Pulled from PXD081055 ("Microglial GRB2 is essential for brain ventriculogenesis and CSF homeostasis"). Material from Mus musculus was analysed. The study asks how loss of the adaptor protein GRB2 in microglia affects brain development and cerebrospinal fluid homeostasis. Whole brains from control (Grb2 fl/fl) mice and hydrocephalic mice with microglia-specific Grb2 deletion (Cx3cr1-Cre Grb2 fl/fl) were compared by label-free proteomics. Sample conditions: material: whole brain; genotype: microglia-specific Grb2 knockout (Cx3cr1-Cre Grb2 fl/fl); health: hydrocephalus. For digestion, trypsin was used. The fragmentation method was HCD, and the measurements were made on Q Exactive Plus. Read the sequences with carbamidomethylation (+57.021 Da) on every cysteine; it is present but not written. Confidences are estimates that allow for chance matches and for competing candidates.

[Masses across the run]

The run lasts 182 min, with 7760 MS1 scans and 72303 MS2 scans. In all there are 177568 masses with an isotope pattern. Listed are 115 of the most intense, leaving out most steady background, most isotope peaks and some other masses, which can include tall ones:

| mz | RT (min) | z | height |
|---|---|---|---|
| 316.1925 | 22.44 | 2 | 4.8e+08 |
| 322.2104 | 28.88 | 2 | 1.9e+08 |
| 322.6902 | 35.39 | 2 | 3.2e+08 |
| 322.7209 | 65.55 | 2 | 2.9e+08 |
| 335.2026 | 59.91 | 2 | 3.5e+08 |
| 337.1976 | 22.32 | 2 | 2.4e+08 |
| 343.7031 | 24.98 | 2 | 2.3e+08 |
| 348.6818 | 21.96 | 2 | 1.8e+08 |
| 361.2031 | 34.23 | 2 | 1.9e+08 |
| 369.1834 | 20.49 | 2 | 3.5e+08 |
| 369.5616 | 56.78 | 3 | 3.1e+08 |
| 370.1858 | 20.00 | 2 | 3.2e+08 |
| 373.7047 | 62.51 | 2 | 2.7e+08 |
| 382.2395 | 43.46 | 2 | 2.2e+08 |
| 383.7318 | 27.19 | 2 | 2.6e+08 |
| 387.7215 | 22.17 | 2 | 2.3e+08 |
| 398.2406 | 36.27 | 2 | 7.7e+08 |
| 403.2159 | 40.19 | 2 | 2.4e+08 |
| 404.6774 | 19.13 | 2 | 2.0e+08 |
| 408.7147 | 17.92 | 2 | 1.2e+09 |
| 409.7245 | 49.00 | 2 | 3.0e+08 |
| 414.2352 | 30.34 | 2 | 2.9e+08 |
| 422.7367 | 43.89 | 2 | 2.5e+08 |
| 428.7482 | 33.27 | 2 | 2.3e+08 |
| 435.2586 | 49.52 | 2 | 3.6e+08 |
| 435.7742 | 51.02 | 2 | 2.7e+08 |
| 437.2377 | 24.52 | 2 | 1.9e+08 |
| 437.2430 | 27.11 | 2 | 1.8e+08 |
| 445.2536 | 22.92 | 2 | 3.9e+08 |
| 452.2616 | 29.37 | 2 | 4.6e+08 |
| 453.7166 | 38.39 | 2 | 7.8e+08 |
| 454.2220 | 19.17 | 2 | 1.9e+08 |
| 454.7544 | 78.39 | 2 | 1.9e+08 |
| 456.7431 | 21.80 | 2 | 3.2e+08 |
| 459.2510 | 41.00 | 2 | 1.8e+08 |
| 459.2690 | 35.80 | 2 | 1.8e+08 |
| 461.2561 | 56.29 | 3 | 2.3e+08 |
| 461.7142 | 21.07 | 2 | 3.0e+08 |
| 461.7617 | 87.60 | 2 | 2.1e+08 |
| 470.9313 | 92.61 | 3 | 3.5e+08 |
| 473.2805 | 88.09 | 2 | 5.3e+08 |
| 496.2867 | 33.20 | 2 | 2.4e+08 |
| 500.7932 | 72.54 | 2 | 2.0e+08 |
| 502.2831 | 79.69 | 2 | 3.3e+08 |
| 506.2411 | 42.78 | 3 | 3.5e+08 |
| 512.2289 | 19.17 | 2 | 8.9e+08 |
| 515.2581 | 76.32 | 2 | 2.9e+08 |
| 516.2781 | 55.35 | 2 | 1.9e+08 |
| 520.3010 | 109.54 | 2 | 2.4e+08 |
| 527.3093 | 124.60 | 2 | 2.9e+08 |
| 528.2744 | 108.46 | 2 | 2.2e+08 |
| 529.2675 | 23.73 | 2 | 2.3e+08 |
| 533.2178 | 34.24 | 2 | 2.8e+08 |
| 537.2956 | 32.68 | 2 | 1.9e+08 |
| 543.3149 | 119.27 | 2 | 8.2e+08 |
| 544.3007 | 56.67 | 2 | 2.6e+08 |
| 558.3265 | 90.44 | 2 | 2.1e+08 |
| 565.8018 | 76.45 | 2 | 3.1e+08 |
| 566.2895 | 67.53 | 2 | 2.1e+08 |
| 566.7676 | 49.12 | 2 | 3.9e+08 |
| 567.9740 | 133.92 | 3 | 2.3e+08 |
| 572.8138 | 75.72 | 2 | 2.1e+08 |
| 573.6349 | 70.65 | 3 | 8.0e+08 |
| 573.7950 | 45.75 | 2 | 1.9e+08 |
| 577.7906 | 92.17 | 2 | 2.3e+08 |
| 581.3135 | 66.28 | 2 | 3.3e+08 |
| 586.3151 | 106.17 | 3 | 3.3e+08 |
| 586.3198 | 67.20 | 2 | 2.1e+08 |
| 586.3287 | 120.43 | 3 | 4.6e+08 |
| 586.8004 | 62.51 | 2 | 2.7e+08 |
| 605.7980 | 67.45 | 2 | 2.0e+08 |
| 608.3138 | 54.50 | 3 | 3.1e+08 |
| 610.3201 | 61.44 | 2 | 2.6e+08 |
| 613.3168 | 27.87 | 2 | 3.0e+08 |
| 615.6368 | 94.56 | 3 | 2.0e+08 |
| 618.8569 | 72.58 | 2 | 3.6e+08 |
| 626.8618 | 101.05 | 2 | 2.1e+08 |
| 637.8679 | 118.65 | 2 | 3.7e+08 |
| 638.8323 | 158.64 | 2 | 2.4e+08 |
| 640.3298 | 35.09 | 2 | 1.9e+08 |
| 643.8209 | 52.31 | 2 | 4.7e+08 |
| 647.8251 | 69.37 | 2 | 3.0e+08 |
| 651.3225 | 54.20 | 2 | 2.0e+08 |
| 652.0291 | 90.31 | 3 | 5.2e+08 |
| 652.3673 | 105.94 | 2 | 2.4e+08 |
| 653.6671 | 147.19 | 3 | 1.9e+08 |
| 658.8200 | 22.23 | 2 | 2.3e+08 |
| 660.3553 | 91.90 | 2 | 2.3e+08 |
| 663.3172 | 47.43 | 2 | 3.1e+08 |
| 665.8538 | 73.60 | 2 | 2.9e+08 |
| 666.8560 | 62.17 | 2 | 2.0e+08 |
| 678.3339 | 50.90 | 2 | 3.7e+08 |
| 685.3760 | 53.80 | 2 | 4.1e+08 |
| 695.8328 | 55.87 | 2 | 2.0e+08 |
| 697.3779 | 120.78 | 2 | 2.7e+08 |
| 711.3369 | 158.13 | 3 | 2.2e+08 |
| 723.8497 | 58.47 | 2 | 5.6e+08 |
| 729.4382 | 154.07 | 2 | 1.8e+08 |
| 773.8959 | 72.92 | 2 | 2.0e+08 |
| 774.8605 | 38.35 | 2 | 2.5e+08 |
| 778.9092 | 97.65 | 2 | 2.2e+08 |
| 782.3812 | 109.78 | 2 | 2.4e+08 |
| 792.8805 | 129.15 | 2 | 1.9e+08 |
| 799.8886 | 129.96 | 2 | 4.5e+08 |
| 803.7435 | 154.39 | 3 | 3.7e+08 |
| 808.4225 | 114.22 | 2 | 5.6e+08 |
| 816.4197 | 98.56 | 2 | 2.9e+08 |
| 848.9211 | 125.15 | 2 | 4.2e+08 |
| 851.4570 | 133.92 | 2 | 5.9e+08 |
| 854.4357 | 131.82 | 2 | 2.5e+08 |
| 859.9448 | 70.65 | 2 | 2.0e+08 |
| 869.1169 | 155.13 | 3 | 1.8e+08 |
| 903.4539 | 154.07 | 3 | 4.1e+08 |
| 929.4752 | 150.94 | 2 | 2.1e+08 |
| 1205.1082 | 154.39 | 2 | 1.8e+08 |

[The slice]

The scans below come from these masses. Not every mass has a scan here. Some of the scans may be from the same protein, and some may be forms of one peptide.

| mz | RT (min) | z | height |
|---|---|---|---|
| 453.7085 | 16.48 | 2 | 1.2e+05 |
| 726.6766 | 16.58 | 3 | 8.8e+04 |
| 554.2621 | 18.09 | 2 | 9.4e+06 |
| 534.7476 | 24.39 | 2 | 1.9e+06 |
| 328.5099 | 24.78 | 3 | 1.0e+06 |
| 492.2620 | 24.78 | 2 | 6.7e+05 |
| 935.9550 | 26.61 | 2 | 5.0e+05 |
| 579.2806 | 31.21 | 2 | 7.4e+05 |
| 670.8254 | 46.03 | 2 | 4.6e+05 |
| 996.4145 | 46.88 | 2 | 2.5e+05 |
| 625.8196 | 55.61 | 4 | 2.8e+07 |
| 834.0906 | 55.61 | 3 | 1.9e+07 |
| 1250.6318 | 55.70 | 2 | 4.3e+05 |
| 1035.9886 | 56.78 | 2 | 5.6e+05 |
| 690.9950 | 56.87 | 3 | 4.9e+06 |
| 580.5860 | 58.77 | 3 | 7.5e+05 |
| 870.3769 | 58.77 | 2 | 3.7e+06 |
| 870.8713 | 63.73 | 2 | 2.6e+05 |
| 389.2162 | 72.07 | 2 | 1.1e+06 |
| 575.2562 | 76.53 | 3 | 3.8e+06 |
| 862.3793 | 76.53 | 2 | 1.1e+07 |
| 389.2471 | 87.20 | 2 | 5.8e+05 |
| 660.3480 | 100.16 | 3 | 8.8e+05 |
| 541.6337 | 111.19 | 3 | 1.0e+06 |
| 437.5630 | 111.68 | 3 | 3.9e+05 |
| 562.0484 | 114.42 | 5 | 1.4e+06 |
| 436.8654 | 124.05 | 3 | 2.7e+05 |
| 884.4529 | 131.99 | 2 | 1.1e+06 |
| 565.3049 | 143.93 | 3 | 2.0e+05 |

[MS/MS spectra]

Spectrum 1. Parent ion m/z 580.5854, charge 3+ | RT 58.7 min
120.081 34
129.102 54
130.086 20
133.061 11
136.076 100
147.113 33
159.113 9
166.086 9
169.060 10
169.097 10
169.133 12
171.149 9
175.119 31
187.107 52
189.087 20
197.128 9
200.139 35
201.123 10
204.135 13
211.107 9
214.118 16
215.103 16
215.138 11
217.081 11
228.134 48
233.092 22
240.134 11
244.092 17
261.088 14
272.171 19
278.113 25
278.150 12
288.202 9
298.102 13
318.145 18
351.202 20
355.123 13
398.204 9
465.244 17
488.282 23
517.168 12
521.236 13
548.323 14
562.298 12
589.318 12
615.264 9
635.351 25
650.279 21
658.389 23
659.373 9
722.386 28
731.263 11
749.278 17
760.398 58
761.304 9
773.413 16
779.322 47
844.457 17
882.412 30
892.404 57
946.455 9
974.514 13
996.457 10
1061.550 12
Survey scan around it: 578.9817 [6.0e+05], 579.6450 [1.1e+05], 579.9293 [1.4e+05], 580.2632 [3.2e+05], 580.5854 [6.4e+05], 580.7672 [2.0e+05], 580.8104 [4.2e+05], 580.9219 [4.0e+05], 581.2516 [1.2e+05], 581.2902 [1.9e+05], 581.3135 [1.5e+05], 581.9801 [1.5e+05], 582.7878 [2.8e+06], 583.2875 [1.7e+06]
Interpretation: DVEM[Oxidation]GNSVIEENEMK [99%]
Protein: Excitatory amino acid transporter 1 (Slc1a3, P56564)
Assigned peaks: 147.113 = y1, 278.150 = y2, 521.236 = y4, 650.279 = y5, 779.322 = y6, 892.404 = y7, 215.103 = b2, 749.278 = b7, 129.102 = y1-H2O, 130.086 = y1-NH3, 761.304 = y6-H2O, 731.263 = b7-H2O, 187.107 = a2

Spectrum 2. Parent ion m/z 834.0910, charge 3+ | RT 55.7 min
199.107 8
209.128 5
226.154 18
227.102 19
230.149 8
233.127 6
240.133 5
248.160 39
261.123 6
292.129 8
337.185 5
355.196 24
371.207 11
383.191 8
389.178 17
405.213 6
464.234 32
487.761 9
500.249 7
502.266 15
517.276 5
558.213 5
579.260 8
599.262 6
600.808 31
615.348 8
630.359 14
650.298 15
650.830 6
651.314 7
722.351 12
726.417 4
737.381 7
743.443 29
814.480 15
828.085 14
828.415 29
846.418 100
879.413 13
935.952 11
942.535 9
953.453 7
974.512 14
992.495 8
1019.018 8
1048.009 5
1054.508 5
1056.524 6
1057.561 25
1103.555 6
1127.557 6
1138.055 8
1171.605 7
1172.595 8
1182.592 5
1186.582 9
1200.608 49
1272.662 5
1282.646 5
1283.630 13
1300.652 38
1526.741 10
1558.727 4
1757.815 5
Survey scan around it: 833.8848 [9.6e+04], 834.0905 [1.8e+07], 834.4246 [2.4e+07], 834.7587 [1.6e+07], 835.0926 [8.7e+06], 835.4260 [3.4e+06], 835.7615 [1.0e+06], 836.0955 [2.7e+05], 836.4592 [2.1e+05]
Interpretation: KPYQLIAQDNEPEKPVADSETK [99%]
Protein: Excitatory amino acid transporter 1 (Slc1a3, P56564)
Assigned peaks: 248.160 = y2, 464.234 = y4, 579.260 = y5, 650.298 = y6, 846.418 = y8, 974.512 = y9, 487.761 = y9²⁺, 1103.555 = y10, 1200.608 = y11, 600.808 = y11²⁺, 722.351 = y13²⁺, 1558.727 = y14, 1757.815 = y16, 879.413 = y16²⁺, 935.952 = y17²⁺, 992.495 = y18²⁺, 1056.524 = y19²⁺, 1138.055 = y20²⁺, 1186.582 = y21²⁺, 226.154 = b2, 517.276 = b4, 630.359 = b5, 743.443 = b6, 814.480 = b7, 942.535 = b8, 1057.561 = b9, 1171.605 = b10, 1300.652 = b11, 650.830 = b11²⁺, 1526.741 = b13, 1019.018 = b18²⁺, 230.149 = y2-H2O, 1182.592 = y11-H2O, 1048.009 = y19-NH3²⁺, 209.128 = b2-NH3, 371.207 = b3-H2O, 500.249 = b4-NH3, 726.417 = b6-NH3, 1282.646 = b11-H2O, 1283.630 = b11-NH3, 1272.662 = a11, 828.085 = p-H2O³⁺, 828.415 = p-NH3³⁺, 199.107 = int. EP-CO, 227.102 = int. EP, 233.127 = int. PY-CO, 261.123 = int. PY, 292.129 = int. YQ, 337.185 = int. PEK-H2O, 355.196 = int. PEK, 383.191 = int. PVAD, 389.178 = int. PYQ, 405.213 = int. YQL, 502.266 = int. PYQL, 599.262 = int. PVADSE, 615.348 = int. PYQLI

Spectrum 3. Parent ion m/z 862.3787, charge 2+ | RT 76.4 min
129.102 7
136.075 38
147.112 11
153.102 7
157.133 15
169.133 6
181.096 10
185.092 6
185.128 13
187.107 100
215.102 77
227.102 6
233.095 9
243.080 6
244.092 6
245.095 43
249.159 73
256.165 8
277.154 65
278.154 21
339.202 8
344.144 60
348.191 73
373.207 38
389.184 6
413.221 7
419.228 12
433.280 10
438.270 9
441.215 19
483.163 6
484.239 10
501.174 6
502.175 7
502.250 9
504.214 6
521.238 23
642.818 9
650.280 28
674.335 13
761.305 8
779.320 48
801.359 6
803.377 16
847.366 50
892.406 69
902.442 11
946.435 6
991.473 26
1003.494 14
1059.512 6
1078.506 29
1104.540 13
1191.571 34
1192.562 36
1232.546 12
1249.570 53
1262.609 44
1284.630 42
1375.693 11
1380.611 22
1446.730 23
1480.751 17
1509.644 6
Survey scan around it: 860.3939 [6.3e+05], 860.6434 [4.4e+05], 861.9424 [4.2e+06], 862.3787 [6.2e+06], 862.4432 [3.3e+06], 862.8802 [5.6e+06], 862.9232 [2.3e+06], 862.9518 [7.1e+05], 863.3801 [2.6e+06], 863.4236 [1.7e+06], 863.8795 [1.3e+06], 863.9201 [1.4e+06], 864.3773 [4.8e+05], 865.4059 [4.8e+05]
Against scan 1, this peptide measures about 15.99 Da lighter. Recurring here: that scan's b2, y1, y2, y4, y5, y6 and y7.
Interpretation: DVEMGNSVIEENEMK [99%]
Protein: Excitatory amino acid transporter 1 (Slc1a3, P56564)
Assigned peaks: 147.112 = y1, 278.154 = y2, 521.238 = y4, 650.280 = y5, 779.320 = y6, 892.406 = y7, 991.473 = y8, 1078.506 = y9, 1249.570 = y11, 1380.611 = y12, 1509.644 = y13, 215.102 = b2, 344.144 = b3, 129.102 = y1-H2O, 389.184 = y3-H2O, 504.214 = y4-NH3, 761.305 = y6-H2O, 1232.546 = y11-NH3, 187.107 = a2, 244.092 = int. EN, 502.175 = int. EENE

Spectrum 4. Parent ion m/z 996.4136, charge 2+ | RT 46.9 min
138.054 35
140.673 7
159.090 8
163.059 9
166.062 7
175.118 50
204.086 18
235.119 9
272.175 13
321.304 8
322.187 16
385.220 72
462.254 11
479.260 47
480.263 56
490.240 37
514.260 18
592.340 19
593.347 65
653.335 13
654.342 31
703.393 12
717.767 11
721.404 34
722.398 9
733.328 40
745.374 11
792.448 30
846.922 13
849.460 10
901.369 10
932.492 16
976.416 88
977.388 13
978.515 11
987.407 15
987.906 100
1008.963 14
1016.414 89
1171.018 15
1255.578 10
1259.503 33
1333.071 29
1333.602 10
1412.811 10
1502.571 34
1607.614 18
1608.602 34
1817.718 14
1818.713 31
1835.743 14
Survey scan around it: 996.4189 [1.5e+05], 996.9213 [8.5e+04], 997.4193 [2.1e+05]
Interpretation: RLDEEEEDNEGGEWER [90%]
Protein: Eukaryotic translation initiation factor 3 subunit C (Eif3c, Q8R1B4)
Assigned peaks: 175.118 = y1, 490.240 = y3, 733.328 = y6, 976.416 = y8, 1607.614 = y13, 1835.743 = y15, 385.220 = b3, 514.260 = b4, 1016.414 = b8, 1259.503 = b10, 1502.571 = b13, 1817.718 = b15, 1818.713 = y15-NH3, 987.407 = p-H2O²⁺, 987.906 = p-NH3²⁺, 159.090 = imm. W

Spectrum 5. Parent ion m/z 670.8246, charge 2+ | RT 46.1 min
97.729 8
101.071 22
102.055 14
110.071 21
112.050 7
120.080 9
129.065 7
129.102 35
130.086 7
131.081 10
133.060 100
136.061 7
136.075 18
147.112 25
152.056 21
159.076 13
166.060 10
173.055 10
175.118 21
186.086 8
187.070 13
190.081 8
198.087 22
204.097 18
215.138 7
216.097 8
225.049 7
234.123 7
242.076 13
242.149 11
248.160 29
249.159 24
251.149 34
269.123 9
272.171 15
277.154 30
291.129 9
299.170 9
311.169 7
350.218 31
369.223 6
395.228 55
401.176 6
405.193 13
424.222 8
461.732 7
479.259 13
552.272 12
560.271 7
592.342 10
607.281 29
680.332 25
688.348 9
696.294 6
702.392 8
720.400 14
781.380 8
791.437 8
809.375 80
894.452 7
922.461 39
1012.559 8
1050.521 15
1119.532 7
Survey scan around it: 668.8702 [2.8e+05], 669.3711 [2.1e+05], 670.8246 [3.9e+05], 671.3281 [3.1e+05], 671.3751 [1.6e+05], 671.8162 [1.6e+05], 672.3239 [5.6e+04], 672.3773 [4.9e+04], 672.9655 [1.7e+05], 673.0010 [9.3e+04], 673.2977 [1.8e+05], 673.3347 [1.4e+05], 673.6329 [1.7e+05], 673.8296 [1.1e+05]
Interpretation: IHVSDQELQSAN [99%]
Protein: Ubiquitin-like modifier-activating enzyme 1 (Uba1, Q02053)
Assigned peaks: 133.060 = y1, 204.097 = y2, 291.129 = y3, 251.149 = b2, 350.218 = b3, 552.272 = b5, 680.332 = b6, 809.375 = b7, 405.193 = b7²⁺, 922.461 = b8, 461.732 = b8²⁺, 1050.521 = b9, 186.086 = y2-H2O, 187.070 = y2-NH3, 401.176 = y4-H2O, 1119.532 = b10-H2O, 560.271 = b10-H2O²⁺, 781.380 = a7, 131.081 = int. SA-CO, 159.076 = int. SA, 198.087 = int. QS-H2O, 216.097 = int. QS, 242.149 = int. LQ, 101.071 = imm. Q, 102.055 = imm. E, 110.071 = imm. H

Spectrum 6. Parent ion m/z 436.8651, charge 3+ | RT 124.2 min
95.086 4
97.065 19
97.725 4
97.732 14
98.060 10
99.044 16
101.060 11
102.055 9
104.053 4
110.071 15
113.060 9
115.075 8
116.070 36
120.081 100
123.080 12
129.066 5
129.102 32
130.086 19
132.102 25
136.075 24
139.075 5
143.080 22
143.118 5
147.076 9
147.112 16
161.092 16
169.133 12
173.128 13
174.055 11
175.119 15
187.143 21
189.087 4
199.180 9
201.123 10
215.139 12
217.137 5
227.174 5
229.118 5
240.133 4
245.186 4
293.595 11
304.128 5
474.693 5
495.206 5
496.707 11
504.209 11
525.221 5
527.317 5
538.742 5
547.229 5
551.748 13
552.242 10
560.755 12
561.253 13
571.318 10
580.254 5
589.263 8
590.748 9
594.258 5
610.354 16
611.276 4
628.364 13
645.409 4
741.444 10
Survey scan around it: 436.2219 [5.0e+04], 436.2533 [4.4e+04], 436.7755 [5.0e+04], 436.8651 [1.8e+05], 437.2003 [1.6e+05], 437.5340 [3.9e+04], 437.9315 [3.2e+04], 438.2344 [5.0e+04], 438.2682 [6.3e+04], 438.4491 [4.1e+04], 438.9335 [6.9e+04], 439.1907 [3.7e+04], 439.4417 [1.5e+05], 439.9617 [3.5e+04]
Interpretation: STLMDTLFNTK and a calcium ion in place of two protons (+37.947 Da), position not fixed by the fragments [35%]; else anything else [65%]
Protein: Septin-11 (Septin11, Q8C1B7) (or a close relative), if the peptide is right
Assigned peaks: 147.112 = y1, 504.209 = y8²⁺, 560.755 = y9²⁺, 611.276 = y10²⁺, 189.087 = b2, 129.102 = y1-H2O, 130.086 = y1-NH3, 116.070 = y2-NH3²⁺, 495.206 = y8-H2O²⁺, 551.748 = y9-H2O²⁺, 552.242 = y9-NH3²⁺, 161.092 = a2, 104.053 = imm. M, 120.081 = imm. F, 561.253 = y9²⁺ isotope

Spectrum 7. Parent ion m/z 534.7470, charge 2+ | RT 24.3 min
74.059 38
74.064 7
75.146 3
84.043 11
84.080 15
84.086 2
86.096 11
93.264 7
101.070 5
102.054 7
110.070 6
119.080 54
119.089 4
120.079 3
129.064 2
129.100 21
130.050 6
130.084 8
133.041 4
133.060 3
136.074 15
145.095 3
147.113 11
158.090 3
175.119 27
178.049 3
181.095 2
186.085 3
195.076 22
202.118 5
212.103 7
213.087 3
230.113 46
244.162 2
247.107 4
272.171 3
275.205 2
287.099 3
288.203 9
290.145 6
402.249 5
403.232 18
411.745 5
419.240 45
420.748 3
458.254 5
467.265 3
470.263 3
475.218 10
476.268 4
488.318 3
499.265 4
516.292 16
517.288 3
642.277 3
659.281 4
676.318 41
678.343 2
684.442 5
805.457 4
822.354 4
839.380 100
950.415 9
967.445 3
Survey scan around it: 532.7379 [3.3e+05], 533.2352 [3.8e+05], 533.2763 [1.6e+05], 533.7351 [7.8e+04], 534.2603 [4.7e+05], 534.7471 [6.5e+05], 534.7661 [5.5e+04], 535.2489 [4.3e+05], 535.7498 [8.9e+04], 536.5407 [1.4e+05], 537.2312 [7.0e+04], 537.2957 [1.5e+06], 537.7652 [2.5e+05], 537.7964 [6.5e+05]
Interpretation: TQYCNNIR [99%]
Protein: Ubiquitin-like modifier-activating enzyme 1 (Uba1, Q02053)
Assigned peaks: 175.119 = y1, 288.203 = y2, 402.249 = y3, 516.292 = y4, 676.318 = y5, 839.380 = y6, 967.445 = y7, 230.113 = b2, 158.090 = y1-NH3, 499.265 = y4-NH3, 822.354 = y6-NH3, 950.415 = y7-NH3, 212.103 = b2-H2O, 213.087 = b2-NH3, 74.059 = a1, 202.118 = a2, 84.043 = imm. Q-NH3, 86.096 = imm. L/I, 101.070 = imm. Q, 136.074 = imm. Y

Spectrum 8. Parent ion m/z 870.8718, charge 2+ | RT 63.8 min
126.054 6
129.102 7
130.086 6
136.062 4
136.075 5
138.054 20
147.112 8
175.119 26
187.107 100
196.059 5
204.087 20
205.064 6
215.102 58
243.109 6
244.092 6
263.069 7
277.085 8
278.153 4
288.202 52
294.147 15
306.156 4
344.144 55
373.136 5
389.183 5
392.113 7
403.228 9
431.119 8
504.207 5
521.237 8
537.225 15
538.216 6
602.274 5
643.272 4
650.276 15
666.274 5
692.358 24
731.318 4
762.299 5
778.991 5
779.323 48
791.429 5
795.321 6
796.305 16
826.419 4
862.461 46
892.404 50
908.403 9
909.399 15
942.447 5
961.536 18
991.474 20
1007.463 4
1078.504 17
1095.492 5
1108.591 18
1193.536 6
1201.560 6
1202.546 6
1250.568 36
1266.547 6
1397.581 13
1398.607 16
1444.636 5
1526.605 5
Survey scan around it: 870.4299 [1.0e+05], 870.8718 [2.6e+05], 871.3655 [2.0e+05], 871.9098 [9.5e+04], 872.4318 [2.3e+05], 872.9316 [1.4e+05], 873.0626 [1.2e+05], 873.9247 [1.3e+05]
Compared with scan 1, this peptide measures about 0.99 Da heavier. Recurring here: scan 1's b2, y1, y2, y4, y5, y6 and y7.
Interpretation: DVEM[Oxidation]GN[Deamidated]SVIEENEMK [99%]
Protein: Excitatory amino acid transporter 1 (Slc1a3, P56564)
Assigned peaks: 147.112 = y1, 278.153 = y2, 521.237 = y4, 650.276 = y5, 779.323 = y6, 892.404 = y7, 991.474 = y8, 1078.504 = y9, 1193.536 = y10, 1397.581 = y12, 215.102 = b2, 344.144 = b3, 129.102 = y1-H2O, 130.086 = y1-NH3, 389.183 = y3-H2O, 504.207 = y4-NH3, 762.299 = y6-NH3, 187.107 = a2, 205.064 = int. M[Oxidation]G, 244.092 = int. EN, 277.085 = int. EM[Oxidation], 373.136 = int. EEN

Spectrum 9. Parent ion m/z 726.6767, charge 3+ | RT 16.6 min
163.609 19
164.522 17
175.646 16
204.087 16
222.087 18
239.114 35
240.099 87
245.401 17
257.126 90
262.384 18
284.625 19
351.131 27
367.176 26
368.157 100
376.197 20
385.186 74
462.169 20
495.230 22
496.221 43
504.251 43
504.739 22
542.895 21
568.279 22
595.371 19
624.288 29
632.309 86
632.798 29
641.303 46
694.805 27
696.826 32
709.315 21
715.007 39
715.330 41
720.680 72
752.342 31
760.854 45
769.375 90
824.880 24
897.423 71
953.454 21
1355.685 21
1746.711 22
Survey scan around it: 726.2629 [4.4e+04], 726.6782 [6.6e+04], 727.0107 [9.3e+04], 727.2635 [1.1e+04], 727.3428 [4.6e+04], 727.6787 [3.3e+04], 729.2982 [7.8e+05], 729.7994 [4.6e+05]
Interpretation: QQQQQQQQQQQHQQSNR [99%]
Protein: GRB10-interacting GYF protein 2 (Gigyf2, Q6Y7W8)
Assigned peaks: 376.197 = y3, 504.251 = y4, 632.309 = y5, 769.375 = y6, 257.126 = b2, 385.186 = b3, 641.303 = b5, 897.423 = b7, 504.739 = y8-NH3²⁺, 568.279 = y9-H2O²⁺, 632.798 = y10-NH3²⁺, 696.826 = y11-NH3²⁺, 760.854 = y12-NH3²⁺, 824.880 = y13-NH3²⁺, 239.114 = b2-H2O, 240.099 = b2-NH3, 367.176 = b3-H2O, 368.157 = b3-NH3, 495.230 = b4-H2O, 496.221 = b4-NH3, 752.342 = b6-NH3, 720.680 = p-H2O³⁺

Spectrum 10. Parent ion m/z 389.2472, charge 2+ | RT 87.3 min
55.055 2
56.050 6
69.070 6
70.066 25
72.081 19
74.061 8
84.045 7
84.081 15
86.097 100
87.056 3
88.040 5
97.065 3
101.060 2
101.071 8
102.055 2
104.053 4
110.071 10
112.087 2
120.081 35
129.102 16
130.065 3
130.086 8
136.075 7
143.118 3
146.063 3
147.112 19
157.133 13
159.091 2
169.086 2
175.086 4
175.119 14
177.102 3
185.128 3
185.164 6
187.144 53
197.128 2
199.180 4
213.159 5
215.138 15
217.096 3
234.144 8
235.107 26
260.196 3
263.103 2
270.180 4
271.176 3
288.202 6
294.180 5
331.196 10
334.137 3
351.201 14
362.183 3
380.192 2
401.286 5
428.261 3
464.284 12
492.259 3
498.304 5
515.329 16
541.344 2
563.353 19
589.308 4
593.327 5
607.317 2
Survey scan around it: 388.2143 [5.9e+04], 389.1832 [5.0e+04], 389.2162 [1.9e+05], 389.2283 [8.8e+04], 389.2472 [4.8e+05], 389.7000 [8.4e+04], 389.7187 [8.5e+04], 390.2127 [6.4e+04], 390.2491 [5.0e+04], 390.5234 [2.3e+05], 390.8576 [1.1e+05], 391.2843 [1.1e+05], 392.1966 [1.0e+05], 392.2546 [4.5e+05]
Interpretation: TLVLGFK [98%]
Protein: Solute carrier family 12 member 2 (Slc12a2, P55012)
Assigned peaks: 147.112 = y1, 294.180 = y2, 351.201 = y3, 464.284 = y4, 563.353 = y5, 215.138 = b2, 129.102 = y1-H2O, 130.086 = y1-NH3, 197.128 = b2-H2O, 74.061 = a1, 187.144 = a2, 185.164 = int. LV-CO, 213.159 = int. LV, 270.180 = int. VLG, 72.081 = imm. V, 84.081 = imm. K-NH3, 86.097 = imm. L/I, 120.081 = imm. F

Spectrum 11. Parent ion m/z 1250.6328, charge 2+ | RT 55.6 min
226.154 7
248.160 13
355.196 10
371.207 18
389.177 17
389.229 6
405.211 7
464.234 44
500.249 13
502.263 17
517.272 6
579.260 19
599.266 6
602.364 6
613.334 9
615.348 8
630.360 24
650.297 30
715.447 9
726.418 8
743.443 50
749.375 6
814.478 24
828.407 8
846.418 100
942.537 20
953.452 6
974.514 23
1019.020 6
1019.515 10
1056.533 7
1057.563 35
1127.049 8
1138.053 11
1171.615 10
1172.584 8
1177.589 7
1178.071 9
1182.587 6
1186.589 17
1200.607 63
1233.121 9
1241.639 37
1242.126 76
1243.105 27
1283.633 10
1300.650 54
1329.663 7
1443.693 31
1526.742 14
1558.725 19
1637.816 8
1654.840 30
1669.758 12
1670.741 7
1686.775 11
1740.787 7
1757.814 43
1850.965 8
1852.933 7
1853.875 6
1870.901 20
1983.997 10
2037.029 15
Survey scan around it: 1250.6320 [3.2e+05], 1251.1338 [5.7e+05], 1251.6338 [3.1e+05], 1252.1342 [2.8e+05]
Same neutral mass as scan 2, in a different charge state and at about the same time. Shared peaks include that scan's y8, y9, y11, y14, y16, y19²⁺, y20²⁺ and y21²⁺.
Interpretation: KPYQLIAQDNEPEKPVADSETK [99%]
Protein: Excitatory amino acid transporter 1 (Slc1a3, P56564)
Assigned peaks: 248.160 = y2, 464.234 = y4, 579.260 = y5, 650.297 = y6, 749.375 = y7, 846.418 = y8, 974.514 = y9, 1200.607 = y11, 1329.663 = y12, 1443.693 = y13, 1558.725 = y14, 1686.775 = y15, 1757.814 = y16, 1870.901 = y17, 1983.997 = y18, 1056.533 = y19²⁺, 1138.053 = y20²⁺, 1186.589 = y21²⁺, 226.154 = b2, 517.272 = b4, 630.360 = b5, 743.443 = b6, 814.478 = b7, 942.537 = b8, 1057.563 = b9, 1171.615 = b10, 1300.650 = b11, 1526.742 = b13, 1654.840 = b14, 1850.965 = b16, 2037.029 = b18, 1019.020 = b18²⁺, 1127.049 = b20²⁺, 1177.589 = b21²⁺, 828.407 = y8-H2O, 1182.587 = y11-H2O, 1669.758 = y15-NH3, 1740.787 = y16-NH3, 1853.875 = y17-NH3, 1178.071 = y21-NH3²⁺, 371.207 = b3-H2O, 500.249 = b4-NH3, 613.334 = b5-NH3, 726.418 = b6-NH3, 1283.633 = b11-NH3, 1637.816 = b14-NH3, 602.364 = a5, 715.447 = a6, 1242.126 = p-NH3²⁺, 355.196 = int. PEK, 405.211 = int. YQL, 502.263 = int. PYQL, 599.266 = int. PVADSE, 615.348 = int. PYQLI, 1019.515 = b18²⁺ isotope

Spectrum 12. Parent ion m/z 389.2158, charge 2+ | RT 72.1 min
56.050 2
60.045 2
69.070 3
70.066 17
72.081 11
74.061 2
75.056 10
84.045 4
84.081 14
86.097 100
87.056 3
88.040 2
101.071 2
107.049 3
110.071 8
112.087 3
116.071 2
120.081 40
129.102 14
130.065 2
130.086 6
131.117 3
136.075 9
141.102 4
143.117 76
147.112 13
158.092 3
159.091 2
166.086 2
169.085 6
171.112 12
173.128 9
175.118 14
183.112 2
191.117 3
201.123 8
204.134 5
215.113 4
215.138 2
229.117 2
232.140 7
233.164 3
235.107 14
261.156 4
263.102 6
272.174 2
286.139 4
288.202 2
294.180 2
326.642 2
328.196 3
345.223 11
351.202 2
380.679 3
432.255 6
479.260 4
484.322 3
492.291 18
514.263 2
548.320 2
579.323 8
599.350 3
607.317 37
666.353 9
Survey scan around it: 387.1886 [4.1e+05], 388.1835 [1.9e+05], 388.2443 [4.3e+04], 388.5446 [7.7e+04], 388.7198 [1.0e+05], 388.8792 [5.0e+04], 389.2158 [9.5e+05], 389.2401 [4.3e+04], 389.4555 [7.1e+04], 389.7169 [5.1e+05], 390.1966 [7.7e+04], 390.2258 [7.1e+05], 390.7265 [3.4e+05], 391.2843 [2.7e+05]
Interpretation: GIDFIGR [98%]
Protein: Pyruvate dehydrogenase phosphatase regulatory subunit, mitochondrial (Pdpr, Q7TSQ8)
Assigned peaks: 175.118 = y1, 232.140 = y2, 345.223 = y3, 492.291 = y4, 607.317 = y5, 171.112 = b2, 286.139 = b3, 158.092 = y1-NH3, 215.113 = y2-NH3, 328.196 = y3-NH3, 143.117 = a2, 201.123 = int. ID-CO, 229.117 = int. ID, 235.107 = int. DF-CO, 263.102 = int. DF, 86.097 = imm. L/I, 88.040 = imm. D, 112.087 = imm. R-NH3, 120.081 = imm. F

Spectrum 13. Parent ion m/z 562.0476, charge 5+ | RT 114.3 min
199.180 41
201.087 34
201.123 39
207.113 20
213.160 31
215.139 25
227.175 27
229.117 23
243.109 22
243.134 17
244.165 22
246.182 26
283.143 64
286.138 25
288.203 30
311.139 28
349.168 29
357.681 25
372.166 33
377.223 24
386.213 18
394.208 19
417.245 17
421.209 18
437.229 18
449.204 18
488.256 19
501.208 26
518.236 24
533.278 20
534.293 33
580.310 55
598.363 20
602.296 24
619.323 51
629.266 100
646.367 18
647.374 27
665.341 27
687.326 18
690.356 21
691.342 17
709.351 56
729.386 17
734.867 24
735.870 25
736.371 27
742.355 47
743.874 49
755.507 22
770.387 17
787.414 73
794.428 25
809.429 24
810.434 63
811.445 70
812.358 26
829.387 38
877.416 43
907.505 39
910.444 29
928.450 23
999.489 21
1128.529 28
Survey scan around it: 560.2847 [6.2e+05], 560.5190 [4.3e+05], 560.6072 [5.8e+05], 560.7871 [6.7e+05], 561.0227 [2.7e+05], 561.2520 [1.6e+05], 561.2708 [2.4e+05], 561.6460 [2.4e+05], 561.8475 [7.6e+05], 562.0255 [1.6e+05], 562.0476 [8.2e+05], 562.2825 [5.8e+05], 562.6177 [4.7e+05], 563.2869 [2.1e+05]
Interpretation: no confident match

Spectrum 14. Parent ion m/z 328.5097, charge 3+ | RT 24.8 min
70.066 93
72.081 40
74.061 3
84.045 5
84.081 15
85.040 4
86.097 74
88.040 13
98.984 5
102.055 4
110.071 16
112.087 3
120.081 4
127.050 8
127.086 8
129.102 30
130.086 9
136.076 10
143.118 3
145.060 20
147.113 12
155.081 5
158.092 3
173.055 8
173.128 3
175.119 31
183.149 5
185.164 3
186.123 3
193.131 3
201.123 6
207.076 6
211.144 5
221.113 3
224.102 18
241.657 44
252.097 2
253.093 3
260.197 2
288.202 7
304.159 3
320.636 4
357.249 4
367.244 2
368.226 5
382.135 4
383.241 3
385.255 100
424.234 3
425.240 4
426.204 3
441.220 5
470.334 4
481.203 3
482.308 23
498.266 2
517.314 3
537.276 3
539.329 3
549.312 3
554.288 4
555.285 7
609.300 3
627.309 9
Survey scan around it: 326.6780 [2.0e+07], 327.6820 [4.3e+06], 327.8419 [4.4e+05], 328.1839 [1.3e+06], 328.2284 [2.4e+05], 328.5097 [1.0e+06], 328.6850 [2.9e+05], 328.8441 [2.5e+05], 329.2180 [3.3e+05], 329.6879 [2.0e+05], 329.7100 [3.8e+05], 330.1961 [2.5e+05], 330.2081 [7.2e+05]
Interpretation: LSGVEDHVK [99%]
Protein: Solute carrier family 12 member 2 (Slc12a2, P55012)
Assigned peaks: 147.113 = y1, 74.061 = y1²⁺, 383.241 = y3, 498.266 = y4, 627.309 = y5, 201.123 = b2, 129.102 = y1-H2O, 130.086 = y1-NH3, 609.300 = y5-H2O, 173.128 = a2, 382.135 = int. EDH, 481.203 = int. VEDH, 72.081 = imm. V, 84.045 = imm. E-H2O, 84.081 = imm. K-NH3, 86.097 = imm. L/I, 88.040 = imm. D, 102.055 = imm. E, 110.071 = imm. H

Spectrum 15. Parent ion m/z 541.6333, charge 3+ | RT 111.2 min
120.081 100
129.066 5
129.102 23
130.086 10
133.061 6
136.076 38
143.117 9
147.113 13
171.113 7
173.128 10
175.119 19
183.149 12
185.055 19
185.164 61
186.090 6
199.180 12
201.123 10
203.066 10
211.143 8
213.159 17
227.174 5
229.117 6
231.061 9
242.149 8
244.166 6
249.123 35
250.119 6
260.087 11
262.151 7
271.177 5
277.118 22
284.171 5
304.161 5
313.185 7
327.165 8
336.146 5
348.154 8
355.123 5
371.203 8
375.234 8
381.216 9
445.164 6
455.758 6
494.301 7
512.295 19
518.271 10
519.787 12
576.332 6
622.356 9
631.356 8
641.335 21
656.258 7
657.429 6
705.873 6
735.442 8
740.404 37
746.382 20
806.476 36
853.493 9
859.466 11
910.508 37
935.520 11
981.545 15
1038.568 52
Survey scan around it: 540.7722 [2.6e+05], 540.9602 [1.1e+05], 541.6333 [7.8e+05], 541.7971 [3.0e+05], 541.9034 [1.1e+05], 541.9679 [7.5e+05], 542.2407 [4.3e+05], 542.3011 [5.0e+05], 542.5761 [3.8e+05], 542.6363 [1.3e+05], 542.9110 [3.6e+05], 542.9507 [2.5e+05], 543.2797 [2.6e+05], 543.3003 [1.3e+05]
Interpretation: VLGDSLGAGIVEHLSR [99%]
Protein: Excitatory amino acid transporter 1 (Slc1a3, P56564)
Assigned peaks: 175.119 = y1, 262.151 = y2, 375.234 = y3, 512.295 = y4, 641.335 = y5, 740.404 = y6, 853.493 = y7, 910.508 = y8, 455.758 = y8²⁺, 981.545 = y9, 1038.568 = y10, 519.787 = y10²⁺, 576.332 = y11²⁺, 705.873 = y14²⁺, 213.159 = b2, 185.164 = a2, 242.149 = int. LGA, 260.087 = int. GDS

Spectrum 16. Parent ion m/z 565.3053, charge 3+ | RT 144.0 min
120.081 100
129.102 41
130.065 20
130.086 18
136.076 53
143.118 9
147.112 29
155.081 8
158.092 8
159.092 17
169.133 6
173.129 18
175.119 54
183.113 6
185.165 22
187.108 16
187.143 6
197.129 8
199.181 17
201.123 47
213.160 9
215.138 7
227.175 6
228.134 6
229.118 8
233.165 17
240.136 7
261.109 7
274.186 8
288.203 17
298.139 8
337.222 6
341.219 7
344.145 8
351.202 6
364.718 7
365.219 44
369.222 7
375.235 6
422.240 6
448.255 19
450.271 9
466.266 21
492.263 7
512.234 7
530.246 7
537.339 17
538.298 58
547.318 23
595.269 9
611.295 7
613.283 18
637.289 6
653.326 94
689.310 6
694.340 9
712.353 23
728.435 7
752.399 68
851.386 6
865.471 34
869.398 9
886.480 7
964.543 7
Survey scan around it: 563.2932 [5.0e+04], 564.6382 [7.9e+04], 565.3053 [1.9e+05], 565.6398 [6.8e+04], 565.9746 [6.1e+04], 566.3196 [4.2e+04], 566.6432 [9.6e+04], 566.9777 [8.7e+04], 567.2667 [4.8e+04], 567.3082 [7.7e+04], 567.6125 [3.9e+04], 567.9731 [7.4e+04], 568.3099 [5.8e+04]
Interpretation: VSVEDVTVLVDYTVR [99%]
Protein: Receptor-type tyrosine-protein phosphatase alpha (Ptpra, P18052)
Assigned peaks: 175.119 = y1, 274.186 = y2, 375.235 = y3, 538.298 = y4, 653.326 = y5, 752.399 = y6, 865.471 = y7, 964.543 = y8, 187.108 = b2, 530.246 = b5, 158.092 = y1-NH3, 512.234 = b5-H2O, 712.353 = b7-H2O, 344.145 = int. VED, 136.076 = imm. Y

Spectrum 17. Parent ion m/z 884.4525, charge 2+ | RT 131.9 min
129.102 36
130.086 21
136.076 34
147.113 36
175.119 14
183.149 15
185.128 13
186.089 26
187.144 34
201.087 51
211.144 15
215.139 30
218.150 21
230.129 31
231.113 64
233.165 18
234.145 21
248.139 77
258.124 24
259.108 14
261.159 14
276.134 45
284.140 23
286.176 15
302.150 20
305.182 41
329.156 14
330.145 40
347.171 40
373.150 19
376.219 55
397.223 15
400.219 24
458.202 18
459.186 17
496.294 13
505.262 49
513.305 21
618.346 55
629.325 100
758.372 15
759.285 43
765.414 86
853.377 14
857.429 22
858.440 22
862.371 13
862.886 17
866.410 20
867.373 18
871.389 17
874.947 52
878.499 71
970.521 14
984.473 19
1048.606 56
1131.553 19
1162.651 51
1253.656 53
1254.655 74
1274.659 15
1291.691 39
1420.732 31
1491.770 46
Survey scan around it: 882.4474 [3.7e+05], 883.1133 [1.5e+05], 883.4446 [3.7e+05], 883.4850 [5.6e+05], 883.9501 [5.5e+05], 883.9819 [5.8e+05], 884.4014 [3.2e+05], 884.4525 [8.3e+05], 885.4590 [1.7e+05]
Interpretation: unassigned
Several fragments fit a peptide of similar m/z: QFAEENGLLFLEASAK (2+), giving 147.113 = y1, 218.150 = y2, 276.134 = b2, 305.182 = y3, 347.171 = b3, 376.219 = y4, 505.262 = y5, 618.346 = y6, 765.414 = y7, 878.499 = y8, 1048.606 = y10, 1162.651 = y11, 1291.691 = y12, 1420.732 = y13, 1491.770 = y14

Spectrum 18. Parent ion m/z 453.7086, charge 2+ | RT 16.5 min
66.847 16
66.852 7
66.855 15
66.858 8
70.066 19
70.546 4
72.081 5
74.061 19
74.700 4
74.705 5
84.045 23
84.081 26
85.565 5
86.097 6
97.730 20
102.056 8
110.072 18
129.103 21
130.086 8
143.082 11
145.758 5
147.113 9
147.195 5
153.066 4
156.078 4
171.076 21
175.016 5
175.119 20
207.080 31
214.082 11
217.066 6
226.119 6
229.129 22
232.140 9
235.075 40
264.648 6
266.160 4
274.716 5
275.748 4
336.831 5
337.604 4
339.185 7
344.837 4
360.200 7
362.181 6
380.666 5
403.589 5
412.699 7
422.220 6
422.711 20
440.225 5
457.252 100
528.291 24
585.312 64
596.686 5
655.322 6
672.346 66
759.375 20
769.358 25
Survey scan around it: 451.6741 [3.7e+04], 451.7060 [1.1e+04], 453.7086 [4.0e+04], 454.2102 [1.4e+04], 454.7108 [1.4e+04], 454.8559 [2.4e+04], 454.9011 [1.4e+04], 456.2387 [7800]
Interpretation: M[Oxidation]SSGAPQGR [99%]
Protein: Nuclear mitotic apparatus protein 1 (Numa1, E9Q7G0)
Assigned peaks: 175.119 = y1, 232.140 = y2, 360.200 = y3, 457.252 = y4, 229.129 = y4²⁺, 528.291 = y5, 264.648 = y5²⁺, 585.312 = y6, 672.346 = y7, 759.375 = y8, 235.075 = b2, 440.225 = y4-NH3, 655.322 = y7-NH3, 171.076 = b2-CH4SO, 217.066 = b2-H2O, 207.080 = a2, 226.119 = int. PQ, 70.066 = imm. P, 84.045 = imm. Q-NH3

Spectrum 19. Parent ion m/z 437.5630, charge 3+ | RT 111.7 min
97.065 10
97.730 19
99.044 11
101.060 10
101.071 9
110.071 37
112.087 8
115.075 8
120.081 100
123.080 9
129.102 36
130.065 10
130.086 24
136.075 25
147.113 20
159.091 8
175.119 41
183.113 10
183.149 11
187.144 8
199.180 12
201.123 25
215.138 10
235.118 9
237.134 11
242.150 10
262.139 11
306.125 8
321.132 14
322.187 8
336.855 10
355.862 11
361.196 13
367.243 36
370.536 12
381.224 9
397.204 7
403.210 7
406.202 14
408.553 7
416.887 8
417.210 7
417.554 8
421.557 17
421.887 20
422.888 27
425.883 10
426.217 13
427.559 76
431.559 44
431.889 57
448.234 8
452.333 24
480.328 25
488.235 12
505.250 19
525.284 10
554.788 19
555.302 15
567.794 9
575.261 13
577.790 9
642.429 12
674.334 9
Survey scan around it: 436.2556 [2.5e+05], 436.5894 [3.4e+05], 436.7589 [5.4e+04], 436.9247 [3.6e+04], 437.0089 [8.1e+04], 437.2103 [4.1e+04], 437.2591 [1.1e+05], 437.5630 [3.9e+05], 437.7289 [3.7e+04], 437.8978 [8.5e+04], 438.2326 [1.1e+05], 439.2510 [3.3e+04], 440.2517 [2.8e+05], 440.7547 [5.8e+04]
Interpretation: NSTLMTEFVLR [40%]; else anything else [60%]
Protein: Olfactory receptor (Or5ac22, E9Q8M0), if the peptide is right
Assigned peaks: 175.119 = y1, 448.234 = y7²⁺, 336.855 = y8³⁺, 555.302 = y9²⁺, 370.536 = y9³⁺, 431.559 = p-H2O³⁺, 431.889 = p-NH3³⁺, 112.087 = imm. R-NH3, 120.081 = imm. F

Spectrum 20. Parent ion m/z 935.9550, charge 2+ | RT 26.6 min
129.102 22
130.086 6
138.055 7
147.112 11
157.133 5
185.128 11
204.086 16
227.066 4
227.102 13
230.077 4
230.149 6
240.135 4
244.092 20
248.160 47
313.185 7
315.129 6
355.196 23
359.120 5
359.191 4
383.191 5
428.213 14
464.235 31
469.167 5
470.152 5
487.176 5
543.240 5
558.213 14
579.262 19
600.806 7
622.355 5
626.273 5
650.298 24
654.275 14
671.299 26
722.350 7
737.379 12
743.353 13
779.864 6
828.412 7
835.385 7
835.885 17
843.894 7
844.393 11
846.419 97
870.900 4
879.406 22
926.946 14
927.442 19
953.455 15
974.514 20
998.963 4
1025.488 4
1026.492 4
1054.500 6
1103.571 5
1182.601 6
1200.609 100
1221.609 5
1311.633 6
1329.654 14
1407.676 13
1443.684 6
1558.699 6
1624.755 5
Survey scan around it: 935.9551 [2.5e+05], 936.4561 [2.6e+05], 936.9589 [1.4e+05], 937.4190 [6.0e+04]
Relative to scan 11, this peptide measures about 629.36 Da lighter. Recurring here: scan 11's y4, y5, y6, y8, y9, y11, y12 and y13. Moved by the same mass: that scan's b7 to 185.128 (b2 here), b8 to 313.185 (b3 here), b9 to 428.213 (b4 here), b11 to 671.299 (b6 here), b14 to 1025.488 (b9 here).
Interpretation: IAQDNEPEKPVADSETK [99%]
Protein: Excitatory amino acid transporter 1 (Slc1a3, P56564)
Assigned peaks: 147.112 = y1, 248.160 = y2, 464.235 = y4, 579.262 = y5, 650.298 = y6, 846.419 = y8, 974.514 = y9, 1200.609 = y11, 600.806 = y11²⁺, 1329.654 = y12, 1443.684 = y13, 722.350 = y13²⁺, 779.864 = y14²⁺, 843.894 = y15²⁺, 879.406 = y16²⁺, 185.128 = b2, 313.185 = b3, 428.213 = b4, 671.299 = b6, 1025.488 = b9, 1221.609 = b11, 1407.676 = b13, 129.102 = y1-H2O, 130.086 = y1-NH3, 230.149 = y2-H2O, 359.191 = y3-H2O, 828.412 = y8-H2O, 1182.601 = y11-H2O, 1311.633 = y12-H2O, 835.385 = y15-NH3²⁺, 870.900 = y16-NH3²⁺, 654.275 = b6-NH3, 157.133 = a2, 926.946 = p-H2O²⁺, 927.442 = p-NH3²⁺, 227.102 = int. EP, 230.077 = int. DN, 244.092 = int. QD, 315.129 = int. AQD, 355.196 = int. PEK, 359.120 = int. DNE, 383.191 = int. PVAD, 487.176 = int. QDNE, 622.355 = int. PEKPVA, 844.393 = y15²⁺ isotope, 1026.492 = b9 isotope

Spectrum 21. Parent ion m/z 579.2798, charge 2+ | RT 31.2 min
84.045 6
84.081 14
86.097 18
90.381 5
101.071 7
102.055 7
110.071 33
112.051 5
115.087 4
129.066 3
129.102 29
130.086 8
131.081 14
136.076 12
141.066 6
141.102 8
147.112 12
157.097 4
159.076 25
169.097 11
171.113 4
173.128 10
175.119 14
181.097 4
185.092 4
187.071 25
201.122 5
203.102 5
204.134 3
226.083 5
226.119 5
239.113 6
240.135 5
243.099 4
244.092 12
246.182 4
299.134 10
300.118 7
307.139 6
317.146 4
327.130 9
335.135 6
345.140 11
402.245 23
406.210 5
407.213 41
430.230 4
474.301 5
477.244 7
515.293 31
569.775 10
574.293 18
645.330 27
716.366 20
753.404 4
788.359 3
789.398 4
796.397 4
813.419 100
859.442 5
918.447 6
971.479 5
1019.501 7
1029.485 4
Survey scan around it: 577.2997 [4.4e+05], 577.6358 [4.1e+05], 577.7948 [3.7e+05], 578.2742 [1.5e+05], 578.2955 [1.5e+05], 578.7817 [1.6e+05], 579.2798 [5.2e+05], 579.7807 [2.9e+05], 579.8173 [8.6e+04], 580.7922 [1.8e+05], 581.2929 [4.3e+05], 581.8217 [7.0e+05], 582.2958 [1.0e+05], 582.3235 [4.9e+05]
Interpretation: GEGTPAAGDGLGR [99%]
Protein: Solute carrier family 12 member 2 (Slc12a2, P55012)
Assigned peaks: 175.119 = y1, 402.245 = y4, 574.293 = y6, 645.330 = y7, 716.366 = y8, 813.419 = y9, 407.213 = y9²⁺, 971.479 = y11, 187.071 = b2, 244.092 = b3, 345.140 = b4, 796.397 = y9-NH3, 477.244 = y11-H2O²⁺, 226.083 = b3-H2O, 327.130 = b4-H2O, 159.076 = a2, 317.146 = a4, 101.071 = int. AG-CO, 129.066 = int. AG, 141.102 = int. PA-CO, 169.097 = int. PA, 171.113 = int. GL, 240.135 = int. PAA, 84.045 = imm. E-H2O, 86.097 = imm. L/I, 102.055 = imm. E

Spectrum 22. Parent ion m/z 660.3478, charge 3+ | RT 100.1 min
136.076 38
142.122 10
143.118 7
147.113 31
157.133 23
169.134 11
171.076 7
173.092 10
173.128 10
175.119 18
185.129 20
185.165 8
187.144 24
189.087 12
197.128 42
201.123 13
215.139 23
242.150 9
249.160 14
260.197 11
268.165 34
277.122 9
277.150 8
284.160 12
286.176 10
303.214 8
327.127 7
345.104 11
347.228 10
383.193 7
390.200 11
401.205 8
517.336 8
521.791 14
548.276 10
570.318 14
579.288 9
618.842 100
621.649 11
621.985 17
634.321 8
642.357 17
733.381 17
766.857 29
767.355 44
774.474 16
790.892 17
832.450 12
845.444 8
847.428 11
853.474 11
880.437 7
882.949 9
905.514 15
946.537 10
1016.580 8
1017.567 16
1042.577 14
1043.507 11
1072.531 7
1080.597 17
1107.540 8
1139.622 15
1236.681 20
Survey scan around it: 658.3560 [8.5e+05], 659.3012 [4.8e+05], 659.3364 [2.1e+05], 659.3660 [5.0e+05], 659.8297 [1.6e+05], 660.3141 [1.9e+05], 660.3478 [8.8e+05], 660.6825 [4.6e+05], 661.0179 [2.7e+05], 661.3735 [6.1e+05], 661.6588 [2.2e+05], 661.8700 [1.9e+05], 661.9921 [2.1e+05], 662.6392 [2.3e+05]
Interpretation: ITALDGGDPPHMGTVGLSIK [99%]
Protein: Protocadherin-19 (Pcdh19, Q80TF3)
Assigned peaks: 147.113 = y1, 260.197 = y2, 347.228 = y3, 517.336 = y5, 774.474 = y8, 905.514 = y9, 1042.577 = y10, 521.791 = y10²⁺, 1139.622 = y11, 570.318 = y11²⁺, 1236.681 = y12, 618.842 = y12²⁺, 733.381 = y15²⁺, 790.892 = y16²⁺, 847.428 = y17²⁺, 882.949 = y18²⁺, 215.139 = b2, 286.176 = b3, 197.128 = b2-H2O, 268.165 = b3-H2O, 187.144 = a2, 157.133 = int. AL-CO, 173.092 = int. TA, 173.128 = int. TV-CO, 185.129 = int. AL, 201.123 = int. TV, 345.104 = int. DGGD, 401.205 = int. TALD

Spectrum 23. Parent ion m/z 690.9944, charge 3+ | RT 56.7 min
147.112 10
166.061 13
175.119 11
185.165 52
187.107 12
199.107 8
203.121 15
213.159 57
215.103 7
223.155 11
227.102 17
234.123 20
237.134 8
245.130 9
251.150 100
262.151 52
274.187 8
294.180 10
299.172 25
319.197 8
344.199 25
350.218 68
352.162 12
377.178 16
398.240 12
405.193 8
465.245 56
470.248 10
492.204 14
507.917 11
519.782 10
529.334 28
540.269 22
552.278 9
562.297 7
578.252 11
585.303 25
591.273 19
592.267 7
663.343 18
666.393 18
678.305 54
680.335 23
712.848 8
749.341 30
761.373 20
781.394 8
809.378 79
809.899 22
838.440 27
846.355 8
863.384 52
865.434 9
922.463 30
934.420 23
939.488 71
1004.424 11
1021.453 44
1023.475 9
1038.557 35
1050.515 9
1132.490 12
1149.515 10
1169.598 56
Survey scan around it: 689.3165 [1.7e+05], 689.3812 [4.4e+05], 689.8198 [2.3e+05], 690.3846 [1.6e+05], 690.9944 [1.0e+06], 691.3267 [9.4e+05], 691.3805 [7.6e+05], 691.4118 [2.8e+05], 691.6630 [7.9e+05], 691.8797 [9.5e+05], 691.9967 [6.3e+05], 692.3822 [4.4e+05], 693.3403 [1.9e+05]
Compared with scan 5, the neutral mass is about 730.33 Da heavier. Recurring here: scan 5's b2, b3, b5, b6, b7, b7²⁺, b8 and b9. Shifted by that mass: scan 5's y1 to 863.384 (y8 here), y2 to 934.420 (y9 here), y3 to 1021.453 (y10 here).
Interpretation: IHVSDQELQSANASVDDSR [99%]
Protein: Ubiquitin-like modifier-activating enzyme 1 (Uba1, Q02053)
Assigned peaks: 175.119 = y1, 262.151 = y2, 377.178 = y3, 492.204 = y4, 591.273 = y5, 678.305 = y6, 749.341 = y7, 863.384 = y8, 934.420 = y9, 1021.453 = y10, 1149.515 = y11, 251.150 = b2, 350.218 = b3, 552.278 = b5, 680.335 = b6, 809.378 = b7, 405.193 = b7²⁺, 922.463 = b8, 1050.515 = b9, 846.355 = y8-NH3, 1004.424 = y10-NH3, 1132.490 = y11-NH3, 223.155 = a2, 187.107 = int. VS, 215.103 = int. VD, 237.134 = int. HV
Probably co-isolated: VIMVTGDHPITAK (2+), giving 147.112 = y1, 213.159 = b2, 319.197 = y3, 344.199 = b3, 529.334 = y5, 666.393 = y6, 838.440 = y8, 939.488 = y9, 1038.557 = y10, 1169.598 = y11

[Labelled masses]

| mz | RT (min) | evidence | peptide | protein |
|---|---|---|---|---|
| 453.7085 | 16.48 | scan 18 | M[Oxidation]SSGAPQGR | Numa1 |
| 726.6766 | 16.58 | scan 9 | QQQQQQQQQQQHQQSNR | Gigyf2 |
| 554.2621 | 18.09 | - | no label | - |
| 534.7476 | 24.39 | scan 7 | TQYCNNIR | Uba1 |
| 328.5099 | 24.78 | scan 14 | LSGVEDHVK | Slc12a2 |
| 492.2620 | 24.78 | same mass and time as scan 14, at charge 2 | LSGVEDHVK | Slc12a2 |
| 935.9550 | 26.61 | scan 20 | IAQDNEPEKPVADSETK | Slc1a3 |
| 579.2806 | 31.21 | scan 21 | GEGTPAAGDGLGR | Slc12a2 |
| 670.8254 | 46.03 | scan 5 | IHVSDQELQSAN | Uba1 |
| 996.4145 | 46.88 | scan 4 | RLDEEEEDNEGGEWER | Eif3c |
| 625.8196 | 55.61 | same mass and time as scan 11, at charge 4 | KPYQLIAQDNEPEKPVADSETK | Slc1a3 |
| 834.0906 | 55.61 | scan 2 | KPYQLIAQDNEPEKPVADSETK | Slc1a3 |
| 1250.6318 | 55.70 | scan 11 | KPYQLIAQDNEPEKPVADSETK | Slc1a3 |
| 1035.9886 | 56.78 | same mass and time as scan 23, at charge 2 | IHVSDQELQSANASVDDSR | Uba1 |
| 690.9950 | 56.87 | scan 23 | IHVSDQELQSANASVDDSR | Uba1 |
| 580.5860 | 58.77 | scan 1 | DVEM[Oxidation]GNSVIEENEMK | Slc1a3 |
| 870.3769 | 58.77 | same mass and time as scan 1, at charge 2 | DVEM[Oxidation]GNSVIEENEMK | Slc1a3 |
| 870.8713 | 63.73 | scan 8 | DVEM[Oxidation]GN[Deamidated]SVIEENEMK | Slc1a3 |
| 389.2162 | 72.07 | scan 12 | GIDFIGR | Pdpr |
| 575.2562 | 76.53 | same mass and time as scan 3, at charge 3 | DVEMGNSVIEENEMK | Slc1a3 |
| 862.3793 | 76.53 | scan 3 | DVEMGNSVIEENEMK | Slc1a3 |
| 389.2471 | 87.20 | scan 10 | TLVLGFK | Slc12a2 |
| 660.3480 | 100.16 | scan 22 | ITALDGGDPPHMGTVGLSIK | Pcdh19 |
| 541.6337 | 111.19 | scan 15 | VLGDSLGAGIVEHLSR | Slc1a3 |
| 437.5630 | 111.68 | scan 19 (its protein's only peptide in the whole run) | NSTLMTEFVLR (only a guess) | Or5ac22, if the peptide is right (rests on one peptide) |
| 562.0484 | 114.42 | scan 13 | no label | - |
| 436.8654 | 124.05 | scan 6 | STLMDTLFNTK and a calcium ion in place of two protons (+37.947 Da), position not fixed by the fragments (only a guess) | Septin11 (or a close relative), if the peptide is right |
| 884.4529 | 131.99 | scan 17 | no label | - |
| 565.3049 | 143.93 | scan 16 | VSVEDVTVLVDYTVR | Ptpra |

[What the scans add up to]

- Scans 1, 2, 3, 8, 11, 15 and 20: 4 peptides of Excitatory amino acid transporter 1 (Slc1a3, P56564). These scans cover residues 484-499 and 506-542 of its 543 residues.
- Scans 5, 7 and 23: 3 peptides of Ubiquitin-like modifier-activating enzyme 1 (Uba1, Q02053). These scans cover residues 716-723 and 807-825 of its 1058 residues.
- Scans 10, 14 and 21: 3 peptides of Solute carrier family 12 member 2 (Slc12a2, P55012). These scans cover residues 55-67, 770-778 and 876-882 of its 1205 residues.